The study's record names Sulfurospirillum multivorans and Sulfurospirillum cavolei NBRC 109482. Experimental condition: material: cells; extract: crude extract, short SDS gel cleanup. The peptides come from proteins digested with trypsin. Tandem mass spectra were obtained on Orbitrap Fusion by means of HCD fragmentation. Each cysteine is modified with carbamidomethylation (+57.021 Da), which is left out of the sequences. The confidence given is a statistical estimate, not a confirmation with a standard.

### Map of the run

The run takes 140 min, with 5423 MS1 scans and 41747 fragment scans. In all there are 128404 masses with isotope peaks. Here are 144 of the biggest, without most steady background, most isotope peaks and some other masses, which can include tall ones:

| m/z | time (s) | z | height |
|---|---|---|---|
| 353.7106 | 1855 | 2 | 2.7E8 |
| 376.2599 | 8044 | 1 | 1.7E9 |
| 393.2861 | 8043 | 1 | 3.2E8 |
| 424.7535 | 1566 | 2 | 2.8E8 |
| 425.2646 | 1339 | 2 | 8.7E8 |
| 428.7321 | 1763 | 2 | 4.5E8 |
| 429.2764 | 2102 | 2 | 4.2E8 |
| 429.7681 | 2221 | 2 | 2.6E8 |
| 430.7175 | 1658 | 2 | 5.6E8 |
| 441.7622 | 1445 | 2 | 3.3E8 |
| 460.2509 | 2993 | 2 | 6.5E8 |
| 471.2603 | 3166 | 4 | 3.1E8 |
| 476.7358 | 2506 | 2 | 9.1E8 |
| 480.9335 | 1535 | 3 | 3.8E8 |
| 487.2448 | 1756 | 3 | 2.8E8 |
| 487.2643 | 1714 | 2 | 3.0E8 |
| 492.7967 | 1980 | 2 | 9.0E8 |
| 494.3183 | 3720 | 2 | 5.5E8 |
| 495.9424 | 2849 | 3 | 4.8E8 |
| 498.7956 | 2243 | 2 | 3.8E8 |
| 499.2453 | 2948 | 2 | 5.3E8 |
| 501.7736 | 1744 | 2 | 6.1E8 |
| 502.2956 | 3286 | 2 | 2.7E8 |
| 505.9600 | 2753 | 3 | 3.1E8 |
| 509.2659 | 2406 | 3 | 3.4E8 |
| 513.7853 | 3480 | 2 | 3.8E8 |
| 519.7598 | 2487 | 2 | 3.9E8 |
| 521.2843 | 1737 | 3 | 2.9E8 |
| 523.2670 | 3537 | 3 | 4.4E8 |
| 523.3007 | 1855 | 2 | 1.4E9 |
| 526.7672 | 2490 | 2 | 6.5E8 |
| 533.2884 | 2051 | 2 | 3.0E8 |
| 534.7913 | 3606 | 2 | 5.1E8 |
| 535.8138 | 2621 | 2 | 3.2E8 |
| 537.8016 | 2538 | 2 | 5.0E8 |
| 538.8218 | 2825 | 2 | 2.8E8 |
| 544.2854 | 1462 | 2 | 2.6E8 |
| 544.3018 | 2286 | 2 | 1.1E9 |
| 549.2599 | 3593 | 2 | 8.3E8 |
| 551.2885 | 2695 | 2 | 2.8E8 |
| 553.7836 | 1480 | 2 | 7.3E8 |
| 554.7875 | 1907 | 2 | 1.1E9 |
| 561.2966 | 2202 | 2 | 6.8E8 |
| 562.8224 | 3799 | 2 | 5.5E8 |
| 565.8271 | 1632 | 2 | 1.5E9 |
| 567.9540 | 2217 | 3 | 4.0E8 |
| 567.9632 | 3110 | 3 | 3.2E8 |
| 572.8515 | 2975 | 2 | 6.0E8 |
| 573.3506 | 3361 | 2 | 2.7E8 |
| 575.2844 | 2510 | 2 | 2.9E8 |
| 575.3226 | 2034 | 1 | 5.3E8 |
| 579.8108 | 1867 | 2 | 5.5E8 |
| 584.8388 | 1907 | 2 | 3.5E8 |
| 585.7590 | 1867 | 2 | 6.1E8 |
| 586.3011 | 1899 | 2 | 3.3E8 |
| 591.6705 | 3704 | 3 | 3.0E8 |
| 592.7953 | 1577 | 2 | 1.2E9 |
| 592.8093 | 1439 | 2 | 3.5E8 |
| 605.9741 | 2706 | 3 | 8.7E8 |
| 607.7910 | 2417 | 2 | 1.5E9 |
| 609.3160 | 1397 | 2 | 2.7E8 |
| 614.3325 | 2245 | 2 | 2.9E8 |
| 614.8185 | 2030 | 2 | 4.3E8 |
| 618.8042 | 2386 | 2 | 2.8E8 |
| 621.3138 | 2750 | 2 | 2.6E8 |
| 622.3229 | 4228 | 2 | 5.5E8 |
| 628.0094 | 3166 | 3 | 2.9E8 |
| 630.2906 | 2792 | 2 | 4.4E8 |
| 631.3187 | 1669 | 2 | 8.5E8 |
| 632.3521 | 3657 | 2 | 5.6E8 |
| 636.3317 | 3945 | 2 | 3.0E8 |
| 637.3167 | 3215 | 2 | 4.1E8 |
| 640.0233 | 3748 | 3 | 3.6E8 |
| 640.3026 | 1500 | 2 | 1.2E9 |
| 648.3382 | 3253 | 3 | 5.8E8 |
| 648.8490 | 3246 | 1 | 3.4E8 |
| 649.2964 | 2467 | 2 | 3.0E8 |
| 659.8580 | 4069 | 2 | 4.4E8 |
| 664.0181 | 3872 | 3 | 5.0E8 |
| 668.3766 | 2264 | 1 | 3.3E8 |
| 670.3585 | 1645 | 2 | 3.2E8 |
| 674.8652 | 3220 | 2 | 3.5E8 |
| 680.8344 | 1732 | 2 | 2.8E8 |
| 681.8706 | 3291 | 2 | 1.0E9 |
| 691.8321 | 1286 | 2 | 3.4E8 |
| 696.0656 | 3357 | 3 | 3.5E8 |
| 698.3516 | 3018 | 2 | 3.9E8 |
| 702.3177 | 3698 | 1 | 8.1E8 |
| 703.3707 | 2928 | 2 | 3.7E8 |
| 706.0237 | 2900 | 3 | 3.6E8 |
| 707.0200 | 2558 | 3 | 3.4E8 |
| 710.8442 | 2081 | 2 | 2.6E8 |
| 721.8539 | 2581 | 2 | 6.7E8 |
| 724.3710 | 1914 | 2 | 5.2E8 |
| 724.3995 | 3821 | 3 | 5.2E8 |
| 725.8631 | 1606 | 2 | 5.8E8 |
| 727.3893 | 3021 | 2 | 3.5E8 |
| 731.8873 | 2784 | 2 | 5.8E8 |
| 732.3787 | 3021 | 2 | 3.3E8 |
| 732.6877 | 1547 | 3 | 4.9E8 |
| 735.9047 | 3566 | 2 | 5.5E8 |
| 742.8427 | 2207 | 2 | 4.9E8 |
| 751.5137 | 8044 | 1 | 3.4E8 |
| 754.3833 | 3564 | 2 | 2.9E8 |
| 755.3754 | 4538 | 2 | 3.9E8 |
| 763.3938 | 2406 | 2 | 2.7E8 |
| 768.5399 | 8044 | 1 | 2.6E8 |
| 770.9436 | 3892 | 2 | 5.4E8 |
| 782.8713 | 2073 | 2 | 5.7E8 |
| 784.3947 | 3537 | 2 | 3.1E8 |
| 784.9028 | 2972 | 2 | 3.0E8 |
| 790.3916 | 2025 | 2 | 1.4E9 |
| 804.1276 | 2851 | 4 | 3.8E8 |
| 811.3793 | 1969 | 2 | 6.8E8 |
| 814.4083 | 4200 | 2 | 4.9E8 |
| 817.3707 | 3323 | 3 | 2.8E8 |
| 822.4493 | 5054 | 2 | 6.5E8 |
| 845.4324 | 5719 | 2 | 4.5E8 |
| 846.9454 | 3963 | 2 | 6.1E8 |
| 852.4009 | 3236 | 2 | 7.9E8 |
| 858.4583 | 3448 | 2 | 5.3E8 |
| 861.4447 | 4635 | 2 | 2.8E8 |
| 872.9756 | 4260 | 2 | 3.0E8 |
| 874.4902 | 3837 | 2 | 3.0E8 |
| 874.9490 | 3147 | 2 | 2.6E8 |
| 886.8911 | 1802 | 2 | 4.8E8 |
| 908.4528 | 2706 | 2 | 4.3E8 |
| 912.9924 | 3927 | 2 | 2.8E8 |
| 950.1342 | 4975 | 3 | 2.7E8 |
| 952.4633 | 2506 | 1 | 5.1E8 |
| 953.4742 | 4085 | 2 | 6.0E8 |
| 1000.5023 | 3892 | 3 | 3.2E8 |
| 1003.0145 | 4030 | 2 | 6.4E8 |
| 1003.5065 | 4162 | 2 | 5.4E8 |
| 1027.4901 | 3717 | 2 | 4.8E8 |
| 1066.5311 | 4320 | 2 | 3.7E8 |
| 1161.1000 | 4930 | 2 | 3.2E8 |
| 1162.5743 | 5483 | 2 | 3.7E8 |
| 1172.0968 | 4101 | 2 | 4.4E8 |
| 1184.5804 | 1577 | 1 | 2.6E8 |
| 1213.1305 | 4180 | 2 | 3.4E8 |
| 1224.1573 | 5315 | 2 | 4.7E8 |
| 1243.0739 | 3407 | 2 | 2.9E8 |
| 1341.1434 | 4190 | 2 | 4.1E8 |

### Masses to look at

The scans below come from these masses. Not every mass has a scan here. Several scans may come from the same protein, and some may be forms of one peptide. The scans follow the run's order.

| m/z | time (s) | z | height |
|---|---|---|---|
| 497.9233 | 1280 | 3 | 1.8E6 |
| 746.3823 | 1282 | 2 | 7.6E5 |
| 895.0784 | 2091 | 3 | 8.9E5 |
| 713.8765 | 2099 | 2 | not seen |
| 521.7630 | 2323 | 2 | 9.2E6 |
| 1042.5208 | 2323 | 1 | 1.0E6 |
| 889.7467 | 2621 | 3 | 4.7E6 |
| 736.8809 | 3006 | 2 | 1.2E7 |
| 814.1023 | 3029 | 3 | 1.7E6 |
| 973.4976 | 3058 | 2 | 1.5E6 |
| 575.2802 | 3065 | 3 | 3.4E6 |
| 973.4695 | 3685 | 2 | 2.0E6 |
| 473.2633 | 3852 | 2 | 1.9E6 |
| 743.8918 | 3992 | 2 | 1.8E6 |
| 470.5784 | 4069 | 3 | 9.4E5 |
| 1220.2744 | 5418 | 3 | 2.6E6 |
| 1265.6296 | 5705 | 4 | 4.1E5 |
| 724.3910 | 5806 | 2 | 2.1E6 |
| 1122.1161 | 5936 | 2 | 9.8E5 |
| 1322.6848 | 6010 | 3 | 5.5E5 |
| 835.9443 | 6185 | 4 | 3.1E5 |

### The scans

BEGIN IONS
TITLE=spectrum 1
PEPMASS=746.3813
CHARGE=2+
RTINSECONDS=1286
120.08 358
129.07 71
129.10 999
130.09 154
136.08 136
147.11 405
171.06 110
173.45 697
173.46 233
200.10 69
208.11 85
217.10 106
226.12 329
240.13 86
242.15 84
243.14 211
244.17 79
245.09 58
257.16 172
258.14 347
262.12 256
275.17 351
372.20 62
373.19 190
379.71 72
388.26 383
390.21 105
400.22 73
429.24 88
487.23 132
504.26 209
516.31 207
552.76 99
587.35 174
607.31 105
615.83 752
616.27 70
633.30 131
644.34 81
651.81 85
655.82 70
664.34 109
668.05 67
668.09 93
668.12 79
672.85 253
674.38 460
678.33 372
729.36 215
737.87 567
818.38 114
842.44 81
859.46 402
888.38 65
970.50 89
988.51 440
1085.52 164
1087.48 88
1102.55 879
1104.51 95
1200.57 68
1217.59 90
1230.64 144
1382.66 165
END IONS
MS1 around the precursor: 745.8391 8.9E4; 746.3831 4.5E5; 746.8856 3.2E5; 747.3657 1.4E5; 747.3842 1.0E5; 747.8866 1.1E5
Proposed peptide: FNKNENASAQLQK
Estimated confidence: almost certain
Protein: Peptidase (SMUL_2029, A0AA86AMJ3)
Peak identities:
m/z 147.11: y1
m/z 275.17: y2
m/z 388.26: y3
m/z 516.31: y4
m/z 587.35: y5
m/z 674.38: y6
m/z 859.46: y8
m/z 988.51: y9
m/z 1102.55: y10
m/z 1230.64: y11
m/z 615.83: y11(2+)
m/z 672.85: y12(2+)
m/z 262.12: b2
m/z 390.21: b3
m/z 504.26: b4
m/z 633.30: b5
m/z 818.38: b7
m/z 1104.51: b10
m/z 552.76: b10(2+)
m/z 1217.59: b11
m/z 129.10: y1-H2O
m/z 130.09: y1-NH3
m/z 257.16: y2-H2O
m/z 258.14: y2-NH3
m/z 842.44: y8-NH3
m/z 970.50: y9-H2O
m/z 1085.52: y10-NH3
m/z 607.31: y11-NH3(2+)
m/z 245.09: b2-NH3
m/z 372.20: b3-H2O
m/z 373.19: b3-NH3
m/z 487.23: b4-NH3
m/z 616.27: b5-NH3
m/z 888.38: b8-NH3
m/z 1087.48: b10-NH3
m/z 1200.57: b11-NH3
m/z 737.87: p-NH3(2+)
m/z 200.10: internal-AQ
m/z 242.15: internal-QL
m/z 243.14: internal-NK
m/z 400.22: internal-SAQL
m/z 120.08: imm F

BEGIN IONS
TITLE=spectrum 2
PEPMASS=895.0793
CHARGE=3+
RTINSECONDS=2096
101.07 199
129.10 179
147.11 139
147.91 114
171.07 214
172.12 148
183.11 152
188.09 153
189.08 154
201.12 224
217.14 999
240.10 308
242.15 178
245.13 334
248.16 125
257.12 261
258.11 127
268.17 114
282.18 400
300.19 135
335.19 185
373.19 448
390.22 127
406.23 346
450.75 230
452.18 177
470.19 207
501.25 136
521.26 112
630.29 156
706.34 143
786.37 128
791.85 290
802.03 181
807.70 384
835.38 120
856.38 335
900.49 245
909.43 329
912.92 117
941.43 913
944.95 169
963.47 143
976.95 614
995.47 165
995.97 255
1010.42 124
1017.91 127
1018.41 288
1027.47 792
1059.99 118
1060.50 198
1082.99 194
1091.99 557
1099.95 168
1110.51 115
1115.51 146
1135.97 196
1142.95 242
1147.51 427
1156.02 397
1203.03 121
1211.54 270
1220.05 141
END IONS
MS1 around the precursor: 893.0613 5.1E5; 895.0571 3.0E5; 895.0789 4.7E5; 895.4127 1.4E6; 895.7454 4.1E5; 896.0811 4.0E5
Proposed peptide: MLQQETAGLETNADAM[Oxidation]KENADASTK
Estimated confidence: highly likely
Not ruled out: MLQQETAGLESNAESMKENADASTK [less likely]
The evidence is split between these peptides.
Protein: Methyl-accepting chemotaxis protein (SMUL_0505, A0AA86AJB3)
Peak identities for the leading candidate:
m/z 147.11: y1
m/z 248.16: y2
m/z 335.19: y3
m/z 406.23: y4
m/z 521.26: y5
m/z 706.34: y7
m/z 835.38: y8
m/z 963.47: y9
m/z 1110.51: y10
m/z 791.85: y15(2+)
m/z 856.38: y16(2+)
m/z 912.92: y17(2+)
m/z 941.43: y18(2+)
m/z 976.95: y19(2+)
m/z 1027.47: y20(2+)
m/z 1091.99: y21(2+)
m/z 1156.02: y22(2+)
m/z 1220.05: y23(2+)
m/z 245.13: b2
m/z 373.19: b3
m/z 501.25: b4
m/z 630.29: b5
m/z 129.10: y1-H2O
m/z 909.43: y18-CH4SO(2+)
m/z 944.95: y19-CH4SO(2+)
m/z 995.47: y20-CH4SO(2+)
m/z 1059.99: y21-CH4SO(2+)
m/z 1082.99: y21-H2O(2+)
m/z 1147.51: y22-NH3(2+)
m/z 1211.54: y23-NH3(2+)
m/z 217.14: a2
m/z 240.10: internal-QE-H2O
m/z 242.15: internal-LQ
m/z 257.12: internal-QQ
m/z 258.11: internal-QE
m/z 101.07: imm Q
m/z 995.97: y20-CH4SO(2+) iso1
m/z 1060.50: y21-CH4SO(2+) iso1

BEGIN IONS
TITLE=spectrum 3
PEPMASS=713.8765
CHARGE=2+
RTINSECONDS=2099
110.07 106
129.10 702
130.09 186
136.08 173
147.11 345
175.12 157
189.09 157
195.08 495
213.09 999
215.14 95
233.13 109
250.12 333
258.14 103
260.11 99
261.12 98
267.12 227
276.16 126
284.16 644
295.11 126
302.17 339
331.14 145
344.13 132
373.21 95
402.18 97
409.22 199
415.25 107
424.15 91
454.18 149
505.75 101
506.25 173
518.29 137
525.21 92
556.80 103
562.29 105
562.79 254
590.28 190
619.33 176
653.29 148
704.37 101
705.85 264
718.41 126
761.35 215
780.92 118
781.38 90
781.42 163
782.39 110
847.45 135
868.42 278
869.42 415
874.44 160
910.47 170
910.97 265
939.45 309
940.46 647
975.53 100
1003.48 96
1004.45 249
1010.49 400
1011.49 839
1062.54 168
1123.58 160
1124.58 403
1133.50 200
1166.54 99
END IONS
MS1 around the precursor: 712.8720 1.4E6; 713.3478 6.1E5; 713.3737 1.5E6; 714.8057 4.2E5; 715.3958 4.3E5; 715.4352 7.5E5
Proposed peptide: STILAASKEDFSR at M+2
Estimated confidence: almost certain
Protein: Methyl-accepting chemotaxis protein (SMUL_0505, A0AA86AJB3)
Peak identities:
m/z 175.12: y1
m/z 409.22: y3
m/z 653.29: y5
m/z 781.38: y6
m/z 868.42: y7
m/z 939.45: y8
m/z 1010.49: y9
m/z 505.75: y9(2+)
m/z 1123.58: y10
m/z 562.29: y10(2+)
m/z 189.09: b2
m/z 302.17: b3
m/z 415.25: b4
m/z 284.16: b3-H2O
m/z 506.25: y9(2+) iso1
m/z 562.79: y10(2+) iso1
m/z 782.39: y6 iso1
m/z 869.42: y7 iso1
m/z 940.46: y8 iso1
m/z 1011.49: y9 iso1
m/z 1124.58: y10 iso1

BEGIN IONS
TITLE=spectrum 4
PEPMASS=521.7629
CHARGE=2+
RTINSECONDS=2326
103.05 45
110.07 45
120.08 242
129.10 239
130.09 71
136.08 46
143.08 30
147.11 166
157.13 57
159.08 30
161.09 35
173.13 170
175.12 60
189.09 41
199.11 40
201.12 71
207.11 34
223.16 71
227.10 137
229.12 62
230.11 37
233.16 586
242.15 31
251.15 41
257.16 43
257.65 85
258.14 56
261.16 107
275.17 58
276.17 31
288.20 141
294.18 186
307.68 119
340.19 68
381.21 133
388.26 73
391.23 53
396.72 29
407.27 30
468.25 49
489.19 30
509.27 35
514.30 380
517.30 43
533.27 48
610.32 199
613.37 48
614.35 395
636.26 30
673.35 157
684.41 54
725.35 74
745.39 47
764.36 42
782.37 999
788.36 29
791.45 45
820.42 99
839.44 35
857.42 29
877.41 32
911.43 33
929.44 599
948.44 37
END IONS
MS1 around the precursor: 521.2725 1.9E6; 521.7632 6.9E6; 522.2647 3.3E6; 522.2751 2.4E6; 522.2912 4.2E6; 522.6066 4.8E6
Proposed peptide: IFGDTQSFK
Estimated confidence: almost certain
Protein: Methyl-accepting chemotaxis protein (SMUL_0505, A0AA86AJB3)
Peak identities:
m/z 147.11: y1
m/z 294.18: y2
m/z 381.21: y3
m/z 509.27: y4
m/z 610.32: y5
m/z 725.35: y6
m/z 782.37: y7
m/z 929.44: y8
m/z 261.16: b2
m/z 129.10: y1-H2O
m/z 130.09: y1-NH3
m/z 276.17: y2-H2O
m/z 764.36: y7-H2O
m/z 911.43: y8-H2O
m/z 233.16: a2
m/z 230.11: internal-TQ
m/z 120.08: imm F
Probably mixed in: STVKQEFMPEIQK, charge 3, m/z 522.27; its peaks: b2 189.09, y2 275.17, y3 388.26, y4 517.30, y5 614.35, b6 673.35, y6 745.39, b7 820.42

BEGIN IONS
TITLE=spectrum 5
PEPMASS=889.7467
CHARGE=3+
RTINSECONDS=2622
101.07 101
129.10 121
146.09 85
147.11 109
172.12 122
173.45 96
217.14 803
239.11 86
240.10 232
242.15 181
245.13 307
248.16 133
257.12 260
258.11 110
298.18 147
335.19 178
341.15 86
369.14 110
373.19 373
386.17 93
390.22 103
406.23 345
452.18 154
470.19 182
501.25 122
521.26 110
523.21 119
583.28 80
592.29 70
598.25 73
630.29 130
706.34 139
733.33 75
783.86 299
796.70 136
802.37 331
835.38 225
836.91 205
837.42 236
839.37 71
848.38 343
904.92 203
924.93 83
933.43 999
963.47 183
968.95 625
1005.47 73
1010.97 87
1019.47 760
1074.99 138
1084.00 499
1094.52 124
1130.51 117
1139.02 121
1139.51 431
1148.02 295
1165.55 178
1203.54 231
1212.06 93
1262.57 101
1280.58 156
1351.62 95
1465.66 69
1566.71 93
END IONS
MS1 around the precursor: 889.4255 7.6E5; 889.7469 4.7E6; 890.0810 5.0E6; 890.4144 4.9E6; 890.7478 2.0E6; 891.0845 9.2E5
Against scan 2, this peptide measures about 16.00 Da lighter. Recurring here: scan 2's y1, y2, y3, y4, y5, y7, y8 and y9. Moved by the same mass, divided by the ion's charge: that scan's y10 to 1094.52, y15(2+) to 783.86, y16(2+) to 848.38, y17(2+) to 904.92, y18(2+) to 933.43.
Proposed peptide: MLQQETAGLETNADAMKENADASTK
Estimated confidence: almost certain
Protein: Methyl-accepting chemotaxis protein (SMUL_0505, A0AA86AJB3)
Peak identities:
m/z 147.11: y1
m/z 248.16: y2
m/z 335.19: y3
m/z 406.23: y4
m/z 521.26: y5
m/z 592.29: y6
m/z 706.34: y7
m/z 835.38: y8
m/z 963.47: y9
m/z 1094.52: y10
m/z 1165.55: y11
m/z 583.28: y11(2+)
m/z 1280.58: y12
m/z 1351.62: y13
m/z 1465.66: y14
m/z 733.33: y14(2+)
m/z 1566.71: y15
m/z 783.86: y15(2+)
m/z 848.38: y16(2+)
m/z 904.92: y17(2+)
m/z 933.43: y18(2+)
m/z 968.95: y19(2+)
m/z 1019.47: y20(2+)
m/z 1084.00: y21(2+)
m/z 1148.02: y22(2+)
m/z 1212.06: y23(2+)
m/z 245.13: b2
m/z 373.19: b3
m/z 501.25: b4
m/z 630.29: b5
m/z 129.10: y1-H2O
m/z 1262.57: y12-H2O
m/z 839.37: y16-H2O(2+)
m/z 924.93: y18-NH3(2+)
m/z 1010.97: y20-NH3(2+)
m/z 1074.99: y21-H2O(2+)
m/z 1139.02: y22-H2O(2+)
m/z 1139.51: y22-NH3(2+)
m/z 1203.54: y23-NH3(2+)
m/z 217.14: a2
m/z 240.10: internal-QE-H2O
m/z 242.15: internal-LQ
m/z 257.12: internal-QQ
m/z 258.11: internal-QE
m/z 386.17: internal-QQE
m/z 101.07: imm Q

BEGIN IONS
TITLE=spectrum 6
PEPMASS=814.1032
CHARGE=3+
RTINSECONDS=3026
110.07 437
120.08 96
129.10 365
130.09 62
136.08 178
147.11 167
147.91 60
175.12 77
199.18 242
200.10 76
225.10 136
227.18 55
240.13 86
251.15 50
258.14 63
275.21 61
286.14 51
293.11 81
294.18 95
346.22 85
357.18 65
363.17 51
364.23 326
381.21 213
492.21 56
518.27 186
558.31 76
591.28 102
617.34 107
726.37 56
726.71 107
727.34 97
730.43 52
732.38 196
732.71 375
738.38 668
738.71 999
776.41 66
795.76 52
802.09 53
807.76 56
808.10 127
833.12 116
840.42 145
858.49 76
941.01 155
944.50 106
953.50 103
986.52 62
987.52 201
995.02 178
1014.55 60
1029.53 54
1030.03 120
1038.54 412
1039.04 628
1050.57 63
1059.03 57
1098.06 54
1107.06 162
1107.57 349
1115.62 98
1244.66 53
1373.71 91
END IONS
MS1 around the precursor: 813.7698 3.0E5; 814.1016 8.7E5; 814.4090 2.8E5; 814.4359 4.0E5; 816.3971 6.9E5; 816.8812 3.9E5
Proposed peptide: LIHSTSSNLLEEKEQIVHSFK at M+1
Estimated confidence: almost certain
Protein: Methyl-accepting chemotaxis protein (SMUL_0505, A0AA86AJB3)
Peak identities:
m/z 147.11: y1
m/z 294.18: y2
m/z 381.21: y3
m/z 518.27: y4
m/z 617.34: y5
m/z 730.43: y6
m/z 858.49: y7
m/z 987.52: y8
m/z 1115.62: y9
m/z 558.31: y9(2+)
m/z 1244.66: y10
m/z 1373.71: y11
m/z 944.50: y16(2+)
m/z 995.02: y17(2+)
m/z 1038.54: y18(2+)
m/z 1107.06: y19(2+)
m/z 738.38: y19(3+)
m/z 227.18: b2
m/z 364.23: b3
m/z 726.37: b7
m/z 840.42: b8
m/z 953.50: b9
m/z 129.10: y1-H2O
m/z 130.09: y1-NH3
m/z 1029.53: y18-H2O(2+)
m/z 1098.06: y19-H2O(2+)
m/z 346.22: b3-H2O
m/z 199.18: a2
m/z 807.76: p-H2O(3+)
m/z 225.10: internal-HS
m/z 240.13: internal-EK-H2O
m/z 251.15: internal-IH
m/z 258.14: internal-EK
m/z 110.07: imm H
m/z 120.08: imm F
m/z 738.71: y19(3+) iso1
m/z 808.10: p-H2O(3+) iso1
m/z 1030.03: y18-H2O(2+) iso1
m/z 1039.04: y18(2+) iso1
m/z 1107.57: y19(2+) iso1

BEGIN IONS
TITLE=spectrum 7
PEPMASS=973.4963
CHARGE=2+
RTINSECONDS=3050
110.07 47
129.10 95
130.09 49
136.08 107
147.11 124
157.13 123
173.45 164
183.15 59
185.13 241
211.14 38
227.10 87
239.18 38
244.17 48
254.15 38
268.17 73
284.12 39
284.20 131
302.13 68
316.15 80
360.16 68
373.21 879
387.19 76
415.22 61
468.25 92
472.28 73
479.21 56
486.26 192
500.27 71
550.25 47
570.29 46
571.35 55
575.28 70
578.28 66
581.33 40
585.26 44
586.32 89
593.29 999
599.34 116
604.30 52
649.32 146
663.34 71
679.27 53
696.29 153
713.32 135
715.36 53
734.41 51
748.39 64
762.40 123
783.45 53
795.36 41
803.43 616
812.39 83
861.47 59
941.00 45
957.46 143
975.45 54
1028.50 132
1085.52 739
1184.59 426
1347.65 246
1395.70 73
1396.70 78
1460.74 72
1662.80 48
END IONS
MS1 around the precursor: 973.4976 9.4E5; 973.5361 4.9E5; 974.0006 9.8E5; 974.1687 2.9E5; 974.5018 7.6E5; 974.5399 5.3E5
Proposed peptide: AIVSDLYVGANQENVPEK
Estimated confidence: almost certain
Protein: Peptidase (SMUL_2029, A0AA86AMJ3)
Peak identities:
m/z 147.11: y1
m/z 373.21: y3
m/z 472.28: y4
m/z 586.32: y5
m/z 715.36: y6
m/z 957.46: y8
m/z 1028.50: y9
m/z 1085.52: y10
m/z 1184.59: y11
m/z 1347.65: y12
m/z 1460.74: y13
m/z 1662.80: y15
m/z 185.13: b2
m/z 284.20: b3
m/z 486.26: b5
m/z 599.34: b6
m/z 762.40: b7
m/z 861.47: b8
m/z 129.10: y1-H2O
m/z 130.09: y1-NH3
m/z 468.25: b5-H2O
m/z 581.33: b6-H2O
m/z 157.13: a2
m/z 571.35: a6
m/z 734.41: a7
m/z 227.10: internal-PE
m/z 284.12: internal-VSD-H2O
m/z 302.13: internal-VSD
m/z 316.15: internal-SDL
m/z 415.22: internal-IVSD
m/z 479.21: internal-SDLY
m/z 136.08: imm Y

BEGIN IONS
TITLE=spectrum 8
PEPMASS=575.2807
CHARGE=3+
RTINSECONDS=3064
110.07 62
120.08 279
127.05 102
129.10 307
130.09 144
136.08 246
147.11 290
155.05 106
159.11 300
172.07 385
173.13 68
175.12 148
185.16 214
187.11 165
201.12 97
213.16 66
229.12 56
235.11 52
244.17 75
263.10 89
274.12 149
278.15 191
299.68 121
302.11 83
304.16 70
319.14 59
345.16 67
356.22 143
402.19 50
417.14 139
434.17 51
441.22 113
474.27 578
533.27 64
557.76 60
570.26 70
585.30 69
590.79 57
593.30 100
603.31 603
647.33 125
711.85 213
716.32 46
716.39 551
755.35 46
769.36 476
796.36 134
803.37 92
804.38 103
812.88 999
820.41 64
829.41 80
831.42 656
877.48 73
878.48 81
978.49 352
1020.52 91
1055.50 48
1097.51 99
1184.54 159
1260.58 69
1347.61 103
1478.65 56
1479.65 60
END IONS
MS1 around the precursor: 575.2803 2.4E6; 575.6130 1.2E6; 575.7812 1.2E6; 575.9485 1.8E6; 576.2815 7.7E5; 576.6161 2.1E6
Proposed peptide: VSDELDRLPEEYMK
Estimated confidence: almost certain
Protein: Peptidase (SMUL_2029, A0AA86AMJ3)
Peak identities:
m/z 147.11: y1
m/z 278.15: y2
m/z 441.22: y3
m/z 570.26: y4
m/z 796.36: y6
m/z 533.27: y8(2+)
m/z 590.79: y9(2+)
m/z 647.33: y10(2+)
m/z 711.85: y11(2+)
m/z 769.36: y12(2+)
m/z 812.88: y13(2+)
m/z 187.11: b2
m/z 129.10: y1-H2O
m/z 130.09: y1-NH3
m/z 159.11: a2
m/z 136.08: imm Y

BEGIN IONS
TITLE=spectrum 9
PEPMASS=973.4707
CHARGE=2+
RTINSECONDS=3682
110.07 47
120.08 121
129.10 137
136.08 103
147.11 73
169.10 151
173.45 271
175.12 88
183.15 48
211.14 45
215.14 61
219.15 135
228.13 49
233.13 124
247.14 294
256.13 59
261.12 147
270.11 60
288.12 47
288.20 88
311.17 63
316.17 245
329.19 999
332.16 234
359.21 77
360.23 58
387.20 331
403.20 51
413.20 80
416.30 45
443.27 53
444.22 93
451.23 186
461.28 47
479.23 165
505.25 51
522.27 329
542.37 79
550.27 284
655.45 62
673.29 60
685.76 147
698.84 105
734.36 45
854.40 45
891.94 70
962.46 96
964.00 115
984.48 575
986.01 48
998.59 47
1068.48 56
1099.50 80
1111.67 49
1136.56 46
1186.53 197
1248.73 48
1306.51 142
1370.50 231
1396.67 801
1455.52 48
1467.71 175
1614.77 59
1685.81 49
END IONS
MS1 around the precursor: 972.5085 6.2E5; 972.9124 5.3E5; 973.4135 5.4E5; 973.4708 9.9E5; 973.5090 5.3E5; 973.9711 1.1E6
Proposed peptide: YPAFAPISDPTLNDDPGR
Estimated confidence: almost certain
Protein: Peptidase (SMUL_2029, A0AA86AMJ3)
Peak identities:
m/z 175.12: y1
m/z 329.19: y3
m/z 444.22: y4
m/z 673.29: y6
m/z 984.48: y9
m/z 1099.50: y10
m/z 1186.53: y11
m/z 1396.67: y13
m/z 698.84: y13(2+)
m/z 1467.71: y14
m/z 734.36: y14(2+)
m/z 1614.77: y15
m/z 1685.81: y16
m/z 891.94: y17(2+)
m/z 261.12: b2
m/z 332.16: b3
m/z 479.23: b4
m/z 550.27: b5
m/z 962.46: b9
m/z 233.13: a2
m/z 451.23: a4
m/z 522.27: a5
m/z 169.10: internal-PA
m/z 183.15: internal-PI-CO
m/z 211.14: internal-PI
m/z 215.14: internal-TL
m/z 228.13: internal-LN
m/z 270.11: internal-DPG
m/z 316.17: internal-PAF
m/z 387.20: internal-PAFA
m/z 413.20: internal-PISD
m/z 120.08: imm F
m/z 136.08: imm Y

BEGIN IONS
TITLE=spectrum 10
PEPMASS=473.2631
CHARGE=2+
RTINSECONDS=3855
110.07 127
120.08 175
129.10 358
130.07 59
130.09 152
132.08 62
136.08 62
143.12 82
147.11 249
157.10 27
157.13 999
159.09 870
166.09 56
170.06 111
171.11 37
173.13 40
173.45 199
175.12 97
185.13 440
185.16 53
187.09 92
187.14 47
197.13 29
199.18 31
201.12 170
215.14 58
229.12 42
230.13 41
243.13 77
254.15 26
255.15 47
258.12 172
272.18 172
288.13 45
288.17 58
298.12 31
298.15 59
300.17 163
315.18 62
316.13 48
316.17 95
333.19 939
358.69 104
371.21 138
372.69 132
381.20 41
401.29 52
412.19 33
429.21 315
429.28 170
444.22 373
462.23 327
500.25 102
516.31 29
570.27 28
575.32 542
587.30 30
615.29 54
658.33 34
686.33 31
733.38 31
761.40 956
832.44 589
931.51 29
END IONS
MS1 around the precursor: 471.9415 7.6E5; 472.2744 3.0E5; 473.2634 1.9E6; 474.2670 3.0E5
Proposed peptide: LAWLEWK
Estimated confidence: almost certain
Protein: S-adenosylmethionine-dependent methyltransferase (SMUL_1926, A0AA86APE9)
Peak identities:
m/z 147.11: y1
m/z 333.19: y2
m/z 462.23: y3
m/z 575.32: y4
m/z 761.40: y5
m/z 381.20: y5(2+)
m/z 832.44: y6
m/z 185.13: b2
m/z 371.21: b3
m/z 129.10: y1-H2O
m/z 130.09: y1-NH3
m/z 315.18: y2-H2O
m/z 316.17: y2-NH3
m/z 444.22: y3-H2O
m/z 372.69: y5-NH3(2+)
m/z 157.13: a2
m/z 215.14: internal-LE-CO
m/z 230.13: internal-AW-CO
m/z 243.13: internal-LE
m/z 258.12: internal-AW
m/z 272.18: internal-WL-CO
m/z 288.13: internal-EW-CO
m/z 298.12: internal-EW-H2O
m/z 300.17: internal-WL
m/z 316.13: internal-EW
m/z 429.21: internal-WLE
m/z 500.25: internal-AWLE
m/z 615.29: internal-WLEW
m/z 159.09: imm W

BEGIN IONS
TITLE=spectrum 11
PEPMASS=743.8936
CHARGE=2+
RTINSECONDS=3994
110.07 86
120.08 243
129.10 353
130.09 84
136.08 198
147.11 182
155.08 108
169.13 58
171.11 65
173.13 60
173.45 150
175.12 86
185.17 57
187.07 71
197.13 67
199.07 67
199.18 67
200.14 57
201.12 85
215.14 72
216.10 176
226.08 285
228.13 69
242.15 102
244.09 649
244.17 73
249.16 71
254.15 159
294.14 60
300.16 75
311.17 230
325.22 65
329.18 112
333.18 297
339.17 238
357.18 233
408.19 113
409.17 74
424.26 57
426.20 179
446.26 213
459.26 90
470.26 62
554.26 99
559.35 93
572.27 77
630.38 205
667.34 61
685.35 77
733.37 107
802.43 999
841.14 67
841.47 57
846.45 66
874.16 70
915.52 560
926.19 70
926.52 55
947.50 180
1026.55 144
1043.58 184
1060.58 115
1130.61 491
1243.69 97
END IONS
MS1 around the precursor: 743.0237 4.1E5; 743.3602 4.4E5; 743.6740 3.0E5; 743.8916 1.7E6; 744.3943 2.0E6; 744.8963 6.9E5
Proposed peptide: ENLSQIGDALLGEK
Estimated confidence: almost certain
Protein: Peptidase (SMUL_2029, A0AA86AMJ3)
Peak identities:
m/z 147.11: y1
m/z 333.18: y3
m/z 446.26: y4
m/z 559.35: y5
m/z 630.38: y6
m/z 802.43: y8
m/z 915.52: y9
m/z 1043.58: y10
m/z 1130.61: y11
m/z 1243.69: y12
m/z 244.09: b2
m/z 357.18: b3
m/z 572.27: b5
m/z 685.35: b6
m/z 129.10: y1-H2O
m/z 130.09: y1-NH3
m/z 1026.55: y10-NH3
m/z 226.08: b2-H2O
m/z 339.17: b3-H2O
m/z 426.20: b4-H2O
m/z 554.26: b5-H2O
m/z 667.34: b6-H2O
m/z 216.10: a2
m/z 329.18: a3
m/z 171.11: internal-IG
m/z 173.13: internal-LS-CO
m/z 187.07: internal-DA
m/z 200.14: internal-NL-CO
m/z 201.12: internal-LS
m/z 228.13: internal-NL
m/z 242.15: internal-QI
m/z 300.16: internal-DAL

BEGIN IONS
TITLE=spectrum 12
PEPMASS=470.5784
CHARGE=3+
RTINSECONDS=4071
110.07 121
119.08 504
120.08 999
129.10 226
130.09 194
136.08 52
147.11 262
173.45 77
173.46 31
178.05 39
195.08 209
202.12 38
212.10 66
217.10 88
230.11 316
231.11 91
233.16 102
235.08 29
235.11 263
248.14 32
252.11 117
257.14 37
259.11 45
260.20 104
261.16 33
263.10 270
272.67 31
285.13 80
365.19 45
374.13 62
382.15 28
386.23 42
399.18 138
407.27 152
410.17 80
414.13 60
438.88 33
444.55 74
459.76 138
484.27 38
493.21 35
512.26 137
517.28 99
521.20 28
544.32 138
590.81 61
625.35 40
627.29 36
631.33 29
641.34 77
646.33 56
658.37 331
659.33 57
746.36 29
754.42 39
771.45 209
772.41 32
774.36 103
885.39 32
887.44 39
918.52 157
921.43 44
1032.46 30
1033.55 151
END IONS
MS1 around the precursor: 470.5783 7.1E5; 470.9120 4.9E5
Proposed peptide: TQFDFINHFLK
Estimated confidence: almost certain
Protein: S-adenosylmethionine-dependent methyltransferase (SMUL_1926, A0AA86APE9)
Peak identities:
m/z 147.11: y1
m/z 260.20: y2
m/z 407.27: y3
m/z 544.32: y4
m/z 272.67: y4(2+)
m/z 658.37: y5
m/z 771.45: y6
m/z 386.23: y6(2+)
m/z 918.52: y7
m/z 459.76: y7(2+)
m/z 1033.55: y8
m/z 517.28: y8(2+)
m/z 590.81: y9(2+)
m/z 230.11: b2
m/z 129.10: y1-H2O
m/z 130.09: y1-NH3
m/z 641.34: y5-NH3
m/z 754.42: y6-NH3
m/z 646.33: y10-NH3(2+)
m/z 212.10: b2-H2O
m/z 202.12: a2
m/z 233.16: internal-FI-CO
m/z 235.11: internal-FD-CO
m/z 252.11: internal-NH
m/z 257.14: internal-HF-CO
m/z 261.16: internal-FI
m/z 263.10: internal-FD
m/z 285.13: internal-HF
m/z 365.19: internal-INH
m/z 399.18: internal-NHF
m/z 410.17: internal-FDF
m/z 512.26: internal-FINH
m/z 110.07: imm H
m/z 120.08: imm F

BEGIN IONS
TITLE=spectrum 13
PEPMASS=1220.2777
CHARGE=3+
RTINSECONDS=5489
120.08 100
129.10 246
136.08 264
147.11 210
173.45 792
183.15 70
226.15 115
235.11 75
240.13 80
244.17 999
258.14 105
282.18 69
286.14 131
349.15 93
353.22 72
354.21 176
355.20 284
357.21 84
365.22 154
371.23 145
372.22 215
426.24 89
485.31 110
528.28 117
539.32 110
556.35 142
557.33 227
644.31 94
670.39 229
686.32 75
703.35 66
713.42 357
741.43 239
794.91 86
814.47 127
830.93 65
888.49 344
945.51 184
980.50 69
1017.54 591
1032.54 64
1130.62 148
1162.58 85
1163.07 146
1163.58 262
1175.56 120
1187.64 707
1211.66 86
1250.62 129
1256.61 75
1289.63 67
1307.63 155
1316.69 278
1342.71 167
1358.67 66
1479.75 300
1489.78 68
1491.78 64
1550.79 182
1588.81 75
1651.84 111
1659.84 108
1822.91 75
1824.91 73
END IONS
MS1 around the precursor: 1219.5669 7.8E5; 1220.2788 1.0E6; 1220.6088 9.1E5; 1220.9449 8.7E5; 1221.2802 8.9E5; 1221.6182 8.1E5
Proposed peptide: unassigned

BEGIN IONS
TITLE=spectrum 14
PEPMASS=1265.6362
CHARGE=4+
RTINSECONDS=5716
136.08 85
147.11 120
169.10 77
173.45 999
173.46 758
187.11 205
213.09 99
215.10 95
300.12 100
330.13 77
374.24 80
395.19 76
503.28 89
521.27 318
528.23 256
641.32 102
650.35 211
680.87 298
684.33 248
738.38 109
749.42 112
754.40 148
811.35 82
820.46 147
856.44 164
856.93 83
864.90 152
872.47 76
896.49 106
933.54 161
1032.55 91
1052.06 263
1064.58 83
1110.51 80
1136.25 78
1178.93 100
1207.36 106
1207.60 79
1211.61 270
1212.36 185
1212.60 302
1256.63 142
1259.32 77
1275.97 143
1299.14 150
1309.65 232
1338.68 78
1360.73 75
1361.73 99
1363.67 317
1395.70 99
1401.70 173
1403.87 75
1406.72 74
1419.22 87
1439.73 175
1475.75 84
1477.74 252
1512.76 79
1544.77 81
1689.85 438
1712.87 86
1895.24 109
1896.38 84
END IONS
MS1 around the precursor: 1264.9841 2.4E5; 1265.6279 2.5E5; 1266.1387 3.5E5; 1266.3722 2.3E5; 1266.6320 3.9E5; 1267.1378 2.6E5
Proposed peptide: unknown

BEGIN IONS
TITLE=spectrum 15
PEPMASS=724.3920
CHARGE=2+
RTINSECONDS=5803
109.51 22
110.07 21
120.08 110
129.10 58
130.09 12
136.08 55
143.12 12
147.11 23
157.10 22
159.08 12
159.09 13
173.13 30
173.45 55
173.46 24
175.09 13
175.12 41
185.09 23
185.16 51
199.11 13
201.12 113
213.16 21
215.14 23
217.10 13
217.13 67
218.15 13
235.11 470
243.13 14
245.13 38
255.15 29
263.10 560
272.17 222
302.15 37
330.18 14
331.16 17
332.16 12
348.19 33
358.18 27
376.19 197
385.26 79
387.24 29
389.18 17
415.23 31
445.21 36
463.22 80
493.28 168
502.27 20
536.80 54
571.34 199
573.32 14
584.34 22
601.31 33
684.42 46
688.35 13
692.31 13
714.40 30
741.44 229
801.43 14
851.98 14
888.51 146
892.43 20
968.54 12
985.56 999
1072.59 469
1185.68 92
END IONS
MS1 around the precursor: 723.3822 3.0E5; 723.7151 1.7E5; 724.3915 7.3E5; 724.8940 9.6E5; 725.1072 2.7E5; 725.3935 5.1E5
Proposed peptide: DFLSPFGIWIPR
Estimated confidence: almost certain
Protein: Peptidase (SMUL_2029, A0AA86AMJ3)
Peak identities:
m/z 175.12: y1
m/z 272.17: y2
m/z 385.26: y3
m/z 571.34: y4
m/z 684.42: y5
m/z 741.44: y6
m/z 888.51: y7
m/z 985.56: y8
m/z 493.28: y8(2+)
m/z 1072.59: y9
m/z 536.80: y9(2+)
m/z 1185.68: y10
m/z 263.10: b2
m/z 376.19: b3
m/z 463.22: b4
m/z 255.15: y2-NH3
m/z 968.54: y8-NH3
m/z 584.34: y10-H2O(2+)
m/z 358.18: b3-H2O
m/z 445.21: b4-H2O
m/z 235.11: a2
m/z 348.19: a3
m/z 157.10: internal-SP-CO
m/z 173.13: internal-LS-CO
m/z 185.09: internal-SP
m/z 201.12: internal-LS
m/z 217.13: internal-PF-CO
m/z 245.13: internal-PF
m/z 302.15: internal-PFG
m/z 332.16: internal-SPF
m/z 389.18: internal-SPFG
m/z 415.23: internal-PFGI
m/z 601.31: internal-PFGIW
m/z 714.40: internal-PFGIWI
m/z 120.08: imm F
m/z 159.09: imm W

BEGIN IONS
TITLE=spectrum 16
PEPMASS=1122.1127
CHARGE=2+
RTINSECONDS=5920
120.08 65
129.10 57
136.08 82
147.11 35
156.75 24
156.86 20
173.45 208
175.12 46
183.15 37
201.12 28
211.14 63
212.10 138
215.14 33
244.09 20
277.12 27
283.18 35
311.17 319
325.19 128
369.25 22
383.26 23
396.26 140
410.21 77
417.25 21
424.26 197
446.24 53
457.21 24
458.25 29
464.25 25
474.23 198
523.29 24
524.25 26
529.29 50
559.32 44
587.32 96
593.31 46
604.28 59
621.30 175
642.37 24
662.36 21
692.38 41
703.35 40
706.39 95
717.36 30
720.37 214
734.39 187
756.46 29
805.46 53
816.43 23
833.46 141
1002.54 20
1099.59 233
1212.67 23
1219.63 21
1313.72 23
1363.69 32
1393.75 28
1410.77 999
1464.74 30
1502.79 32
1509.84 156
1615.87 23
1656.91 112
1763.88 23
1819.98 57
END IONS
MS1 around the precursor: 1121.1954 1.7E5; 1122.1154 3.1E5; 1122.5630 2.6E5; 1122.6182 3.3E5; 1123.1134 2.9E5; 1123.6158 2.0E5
Proposed peptide: IPNVYFVPTIPALTNWLER
Estimated confidence: almost certain
Protein: S-adenosylmethionine-dependent methyltransferase (SMUL_1926, A0AA86APE9)
Peak identities:
m/z 175.12: y1
m/z 417.25: y3
m/z 717.36: y5
m/z 1002.54: y8
m/z 1099.59: y9
m/z 1212.67: y10
m/z 1313.72: y11
m/z 1410.77: y12
m/z 1509.84: y13
m/z 1656.91: y14
m/z 1819.98: y15
m/z 211.14: b2
m/z 325.19: b3
m/z 424.26: b4
m/z 587.32: b5
m/z 734.39: b6
m/z 833.46: b7
m/z 1393.75: y12-NH3
m/z 816.43: b7-NH3
m/z 183.15: a2
m/z 396.26: a4
m/z 559.32: a5
m/z 706.39: a6
m/z 805.46: a7
m/z 212.10: internal-PN
m/z 215.14: internal-TI
m/z 311.17: internal-PNV
m/z 410.21: internal-VYF
m/z 474.23: internal-PNVY
m/z 524.25: internal-NVYF
m/z 621.30: internal-PNVYF
m/z 720.37: internal-PNVYFV
m/z 120.08: imm F
m/z 136.08: imm Y

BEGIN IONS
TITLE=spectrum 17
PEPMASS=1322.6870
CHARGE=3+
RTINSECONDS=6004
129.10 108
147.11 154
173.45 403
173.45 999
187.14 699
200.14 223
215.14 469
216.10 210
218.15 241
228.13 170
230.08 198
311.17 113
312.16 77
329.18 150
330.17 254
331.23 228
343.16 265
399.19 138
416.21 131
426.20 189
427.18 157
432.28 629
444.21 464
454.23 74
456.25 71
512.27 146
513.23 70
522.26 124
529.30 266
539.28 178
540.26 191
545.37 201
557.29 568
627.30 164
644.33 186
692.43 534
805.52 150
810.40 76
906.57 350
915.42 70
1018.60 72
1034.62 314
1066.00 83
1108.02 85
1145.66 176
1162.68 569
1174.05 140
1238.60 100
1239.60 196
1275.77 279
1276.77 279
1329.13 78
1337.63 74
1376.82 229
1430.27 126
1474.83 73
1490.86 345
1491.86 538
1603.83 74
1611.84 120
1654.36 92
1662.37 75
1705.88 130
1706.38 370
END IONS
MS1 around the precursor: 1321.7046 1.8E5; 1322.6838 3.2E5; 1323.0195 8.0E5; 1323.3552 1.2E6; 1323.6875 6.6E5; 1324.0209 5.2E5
Proposed peptide: TLDNLSTTFDSLIDHSNTTATNINTIQQTIFITLAK
Estimated confidence: almost certain
Protein: Methyl-accepting chemotaxis protein (SMUL_0505, A0AA86AJB3)
Peak identities:
m/z 147.11: y1
m/z 218.15: y2
m/z 331.23: y3
m/z 432.28: y4
m/z 545.37: y5
m/z 692.43: y6
m/z 805.52: y7
m/z 906.57: y8
m/z 1034.62: y9
m/z 1162.68: y10
m/z 1275.77: y11
m/z 1376.82: y12
m/z 1490.86: y13
m/z 215.14: b2
m/z 330.17: b3
m/z 444.21: b4
m/z 557.29: b5
m/z 644.33: b6
m/z 1238.60: b23(2+)
m/z 129.10: y1-H2O
m/z 200.14: y2-H2O
m/z 1145.66: y10-NH3
m/z 312.16: b3-H2O
m/z 426.20: b4-H2O
m/z 427.18: b4-NH3
m/z 539.28: b5-H2O
m/z 540.26: b5-NH3
m/z 627.30: b6-NH3
m/z 1066.00: b20-NH3(2+)
m/z 1337.63: b25-NH3(2+)
m/z 187.14: a2
m/z 416.21: a4
m/z 529.30: a5
m/z 216.10: internal-NT
m/z 228.13: internal-NL
m/z 230.08: internal-DN
m/z 311.17: internal-TNI-H2O
m/z 329.18: internal-TNI
m/z 343.16: internal-LDN
m/z 456.25: internal-LDNL
m/z 1276.77: y11 iso1
m/z 1491.86: y13 iso1

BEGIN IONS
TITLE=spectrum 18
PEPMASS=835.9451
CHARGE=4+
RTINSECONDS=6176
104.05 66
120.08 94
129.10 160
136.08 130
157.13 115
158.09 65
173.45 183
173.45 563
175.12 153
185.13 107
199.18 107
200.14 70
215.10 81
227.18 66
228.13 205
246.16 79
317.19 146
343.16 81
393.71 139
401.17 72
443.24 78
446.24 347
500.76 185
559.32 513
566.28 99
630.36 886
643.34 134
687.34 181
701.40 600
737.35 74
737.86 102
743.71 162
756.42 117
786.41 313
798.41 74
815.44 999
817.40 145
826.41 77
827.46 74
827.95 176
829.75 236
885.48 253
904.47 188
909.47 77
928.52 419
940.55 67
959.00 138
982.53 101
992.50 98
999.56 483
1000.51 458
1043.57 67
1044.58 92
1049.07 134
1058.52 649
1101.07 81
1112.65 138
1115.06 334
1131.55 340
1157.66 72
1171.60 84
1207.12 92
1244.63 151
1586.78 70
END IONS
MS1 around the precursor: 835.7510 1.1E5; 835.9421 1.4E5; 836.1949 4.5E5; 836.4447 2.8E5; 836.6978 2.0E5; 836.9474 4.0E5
Proposed peptide: TRDISNVVDMINDIADKTNLLALNAAIEAAR
Estimated confidence: almost certain
Protein: Methyl-accepting chemotaxis protein (SMUL_0505, A0AA86AJB3)
Peak identities:
m/z 175.12: y1
m/z 246.16: y2
m/z 317.19: y3
m/z 446.24: y4
m/z 559.32: y5
m/z 630.36: y6
m/z 701.40: y7
m/z 815.44: y8
m/z 928.52: y9
m/z 999.56: y10
m/z 1112.65: y11
m/z 1049.07: y20(2+)
m/z 687.34: b6
m/z 786.41: b7
m/z 393.71: b7(2+)
m/z 885.48: b8
m/z 443.24: b8(2+)
m/z 1000.51: b9
m/z 500.76: b9(2+)
m/z 1131.55: b10
m/z 566.28: b10(2+)
m/z 1244.63: b11
m/z 737.35: b13(2+)
m/z 1586.78: b14
m/z 1058.52: b19(2+)
m/z 1115.06: b20(2+)
m/z 743.71: b20(3+)
m/z 1171.60: b21(2+)
m/z 1207.12: b22(2+)
m/z 904.47: b25(3+)
m/z 158.09: y1-NH3
m/z 798.41: y8-NH3
m/z 982.53: y10-NH3
m/z 992.50: b18-H2O(2+)
m/z 157.13: internal-IA-CO
m/z 185.13: internal-IA
m/z 199.18: internal-LL-CO
m/z 200.14: internal-IN-CO
m/z 215.10: internal-VD
m/z 227.18: internal-LL
m/z 228.13: internal-IN
m/z 343.16: internal-IND
m/z 104.05: imm M
m/z 737.86: b13(2+) iso1

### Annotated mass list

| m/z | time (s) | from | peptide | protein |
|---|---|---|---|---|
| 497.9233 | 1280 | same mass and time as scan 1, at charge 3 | FNKNENASAQLQK | Peptidase (A0AA86AMJ3) |
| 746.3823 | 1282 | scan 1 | FNKNENASAQLQK | Peptidase (A0AA86AMJ3) |
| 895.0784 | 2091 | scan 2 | MLQQETAGLETNADAM[Oxidation]KENADASTK | Methyl-accepting chemotaxis protein (A0AA86AJB3) |
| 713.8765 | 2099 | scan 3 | STILAASKEDFSR at M+2 | Methyl-accepting chemotaxis protein (A0AA86AJB3) |
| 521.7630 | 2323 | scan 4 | IFGDTQSFK | Methyl-accepting chemotaxis protein (A0AA86AJB3) |
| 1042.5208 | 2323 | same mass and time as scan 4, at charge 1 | IFGDTQSFK | Methyl-accepting chemotaxis protein (A0AA86AJB3) |
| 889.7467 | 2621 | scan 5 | MLQQETAGLETNADAMKENADASTK | Methyl-accepting chemotaxis protein (A0AA86AJB3) |
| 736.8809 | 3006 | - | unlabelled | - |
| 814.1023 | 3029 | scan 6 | LIHSTSSNLLEEKEQIVHSFK at M+1 | Methyl-accepting chemotaxis protein (A0AA86AJB3) |
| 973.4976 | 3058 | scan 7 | AIVSDLYVGANQENVPEK | Peptidase (A0AA86AMJ3) |
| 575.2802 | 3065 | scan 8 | VSDELDRLPEEYMK | Peptidase (A0AA86AMJ3) |
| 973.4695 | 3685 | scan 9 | YPAFAPISDPTLNDDPGR | Peptidase (A0AA86AMJ3) |
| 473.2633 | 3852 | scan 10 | LAWLEWK | S-adenosylmethionine-dependent methyltransferase (A0AA86APE9) |
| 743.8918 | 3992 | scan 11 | ENLSQIGDALLGEK | Peptidase (A0AA86AMJ3) |
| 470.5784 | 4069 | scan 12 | TQFDFINHFLK | S-adenosylmethionine-dependent methyltransferase (A0AA86APE9) |
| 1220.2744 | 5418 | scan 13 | unlabelled | - |
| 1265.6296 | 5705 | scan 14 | unlabelled | - |
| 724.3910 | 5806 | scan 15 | DFLSPFGIWIPR | Peptidase (A0AA86AMJ3) |
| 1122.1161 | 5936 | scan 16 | IPNVYFVPTIPALTNWLER | S-adenosylmethionine-dependent methyltransferase (A0AA86APE9) |
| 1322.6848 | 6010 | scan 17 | TLDNLSTTFDSLIDHSNTTATNINTIQQTIFITLAK | Methyl-accepting chemotaxis protein (A0AA86AJB3) |
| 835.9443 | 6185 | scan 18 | TRDISNVVDMINDIADKTNLLALNAAIEAAR | Methyl-accepting chemotaxis protein (A0AA86AJB3) |

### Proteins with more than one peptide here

- Scans 1, 7, 8, 9, 11 and 15: 6 peptides of Peptidase (SMUL_2029, A0AA86AMJ3). These scans cover residues 288-301, 319-330, 409-426, 498-515 and 553-579 of its 668 residues.
- Scans 2, 3, 4, 5, 6, 17 and 18: 6 peptides of Methyl-accepting chemotaxis protein (SMUL_0505, A0AA86AJB3). These scans cover residues 119-131, 245-275, 310-370, 412-420 and 439-459 of its 483 residues.
- Scans 10, 12 and 16: 3 peptides of S-adenosylmethionine-dependent methyltransferase (SMUL_1926, A0AA86APE9). These scans cover residues 11-17, 137-147 and 223-241 of its 299 residues.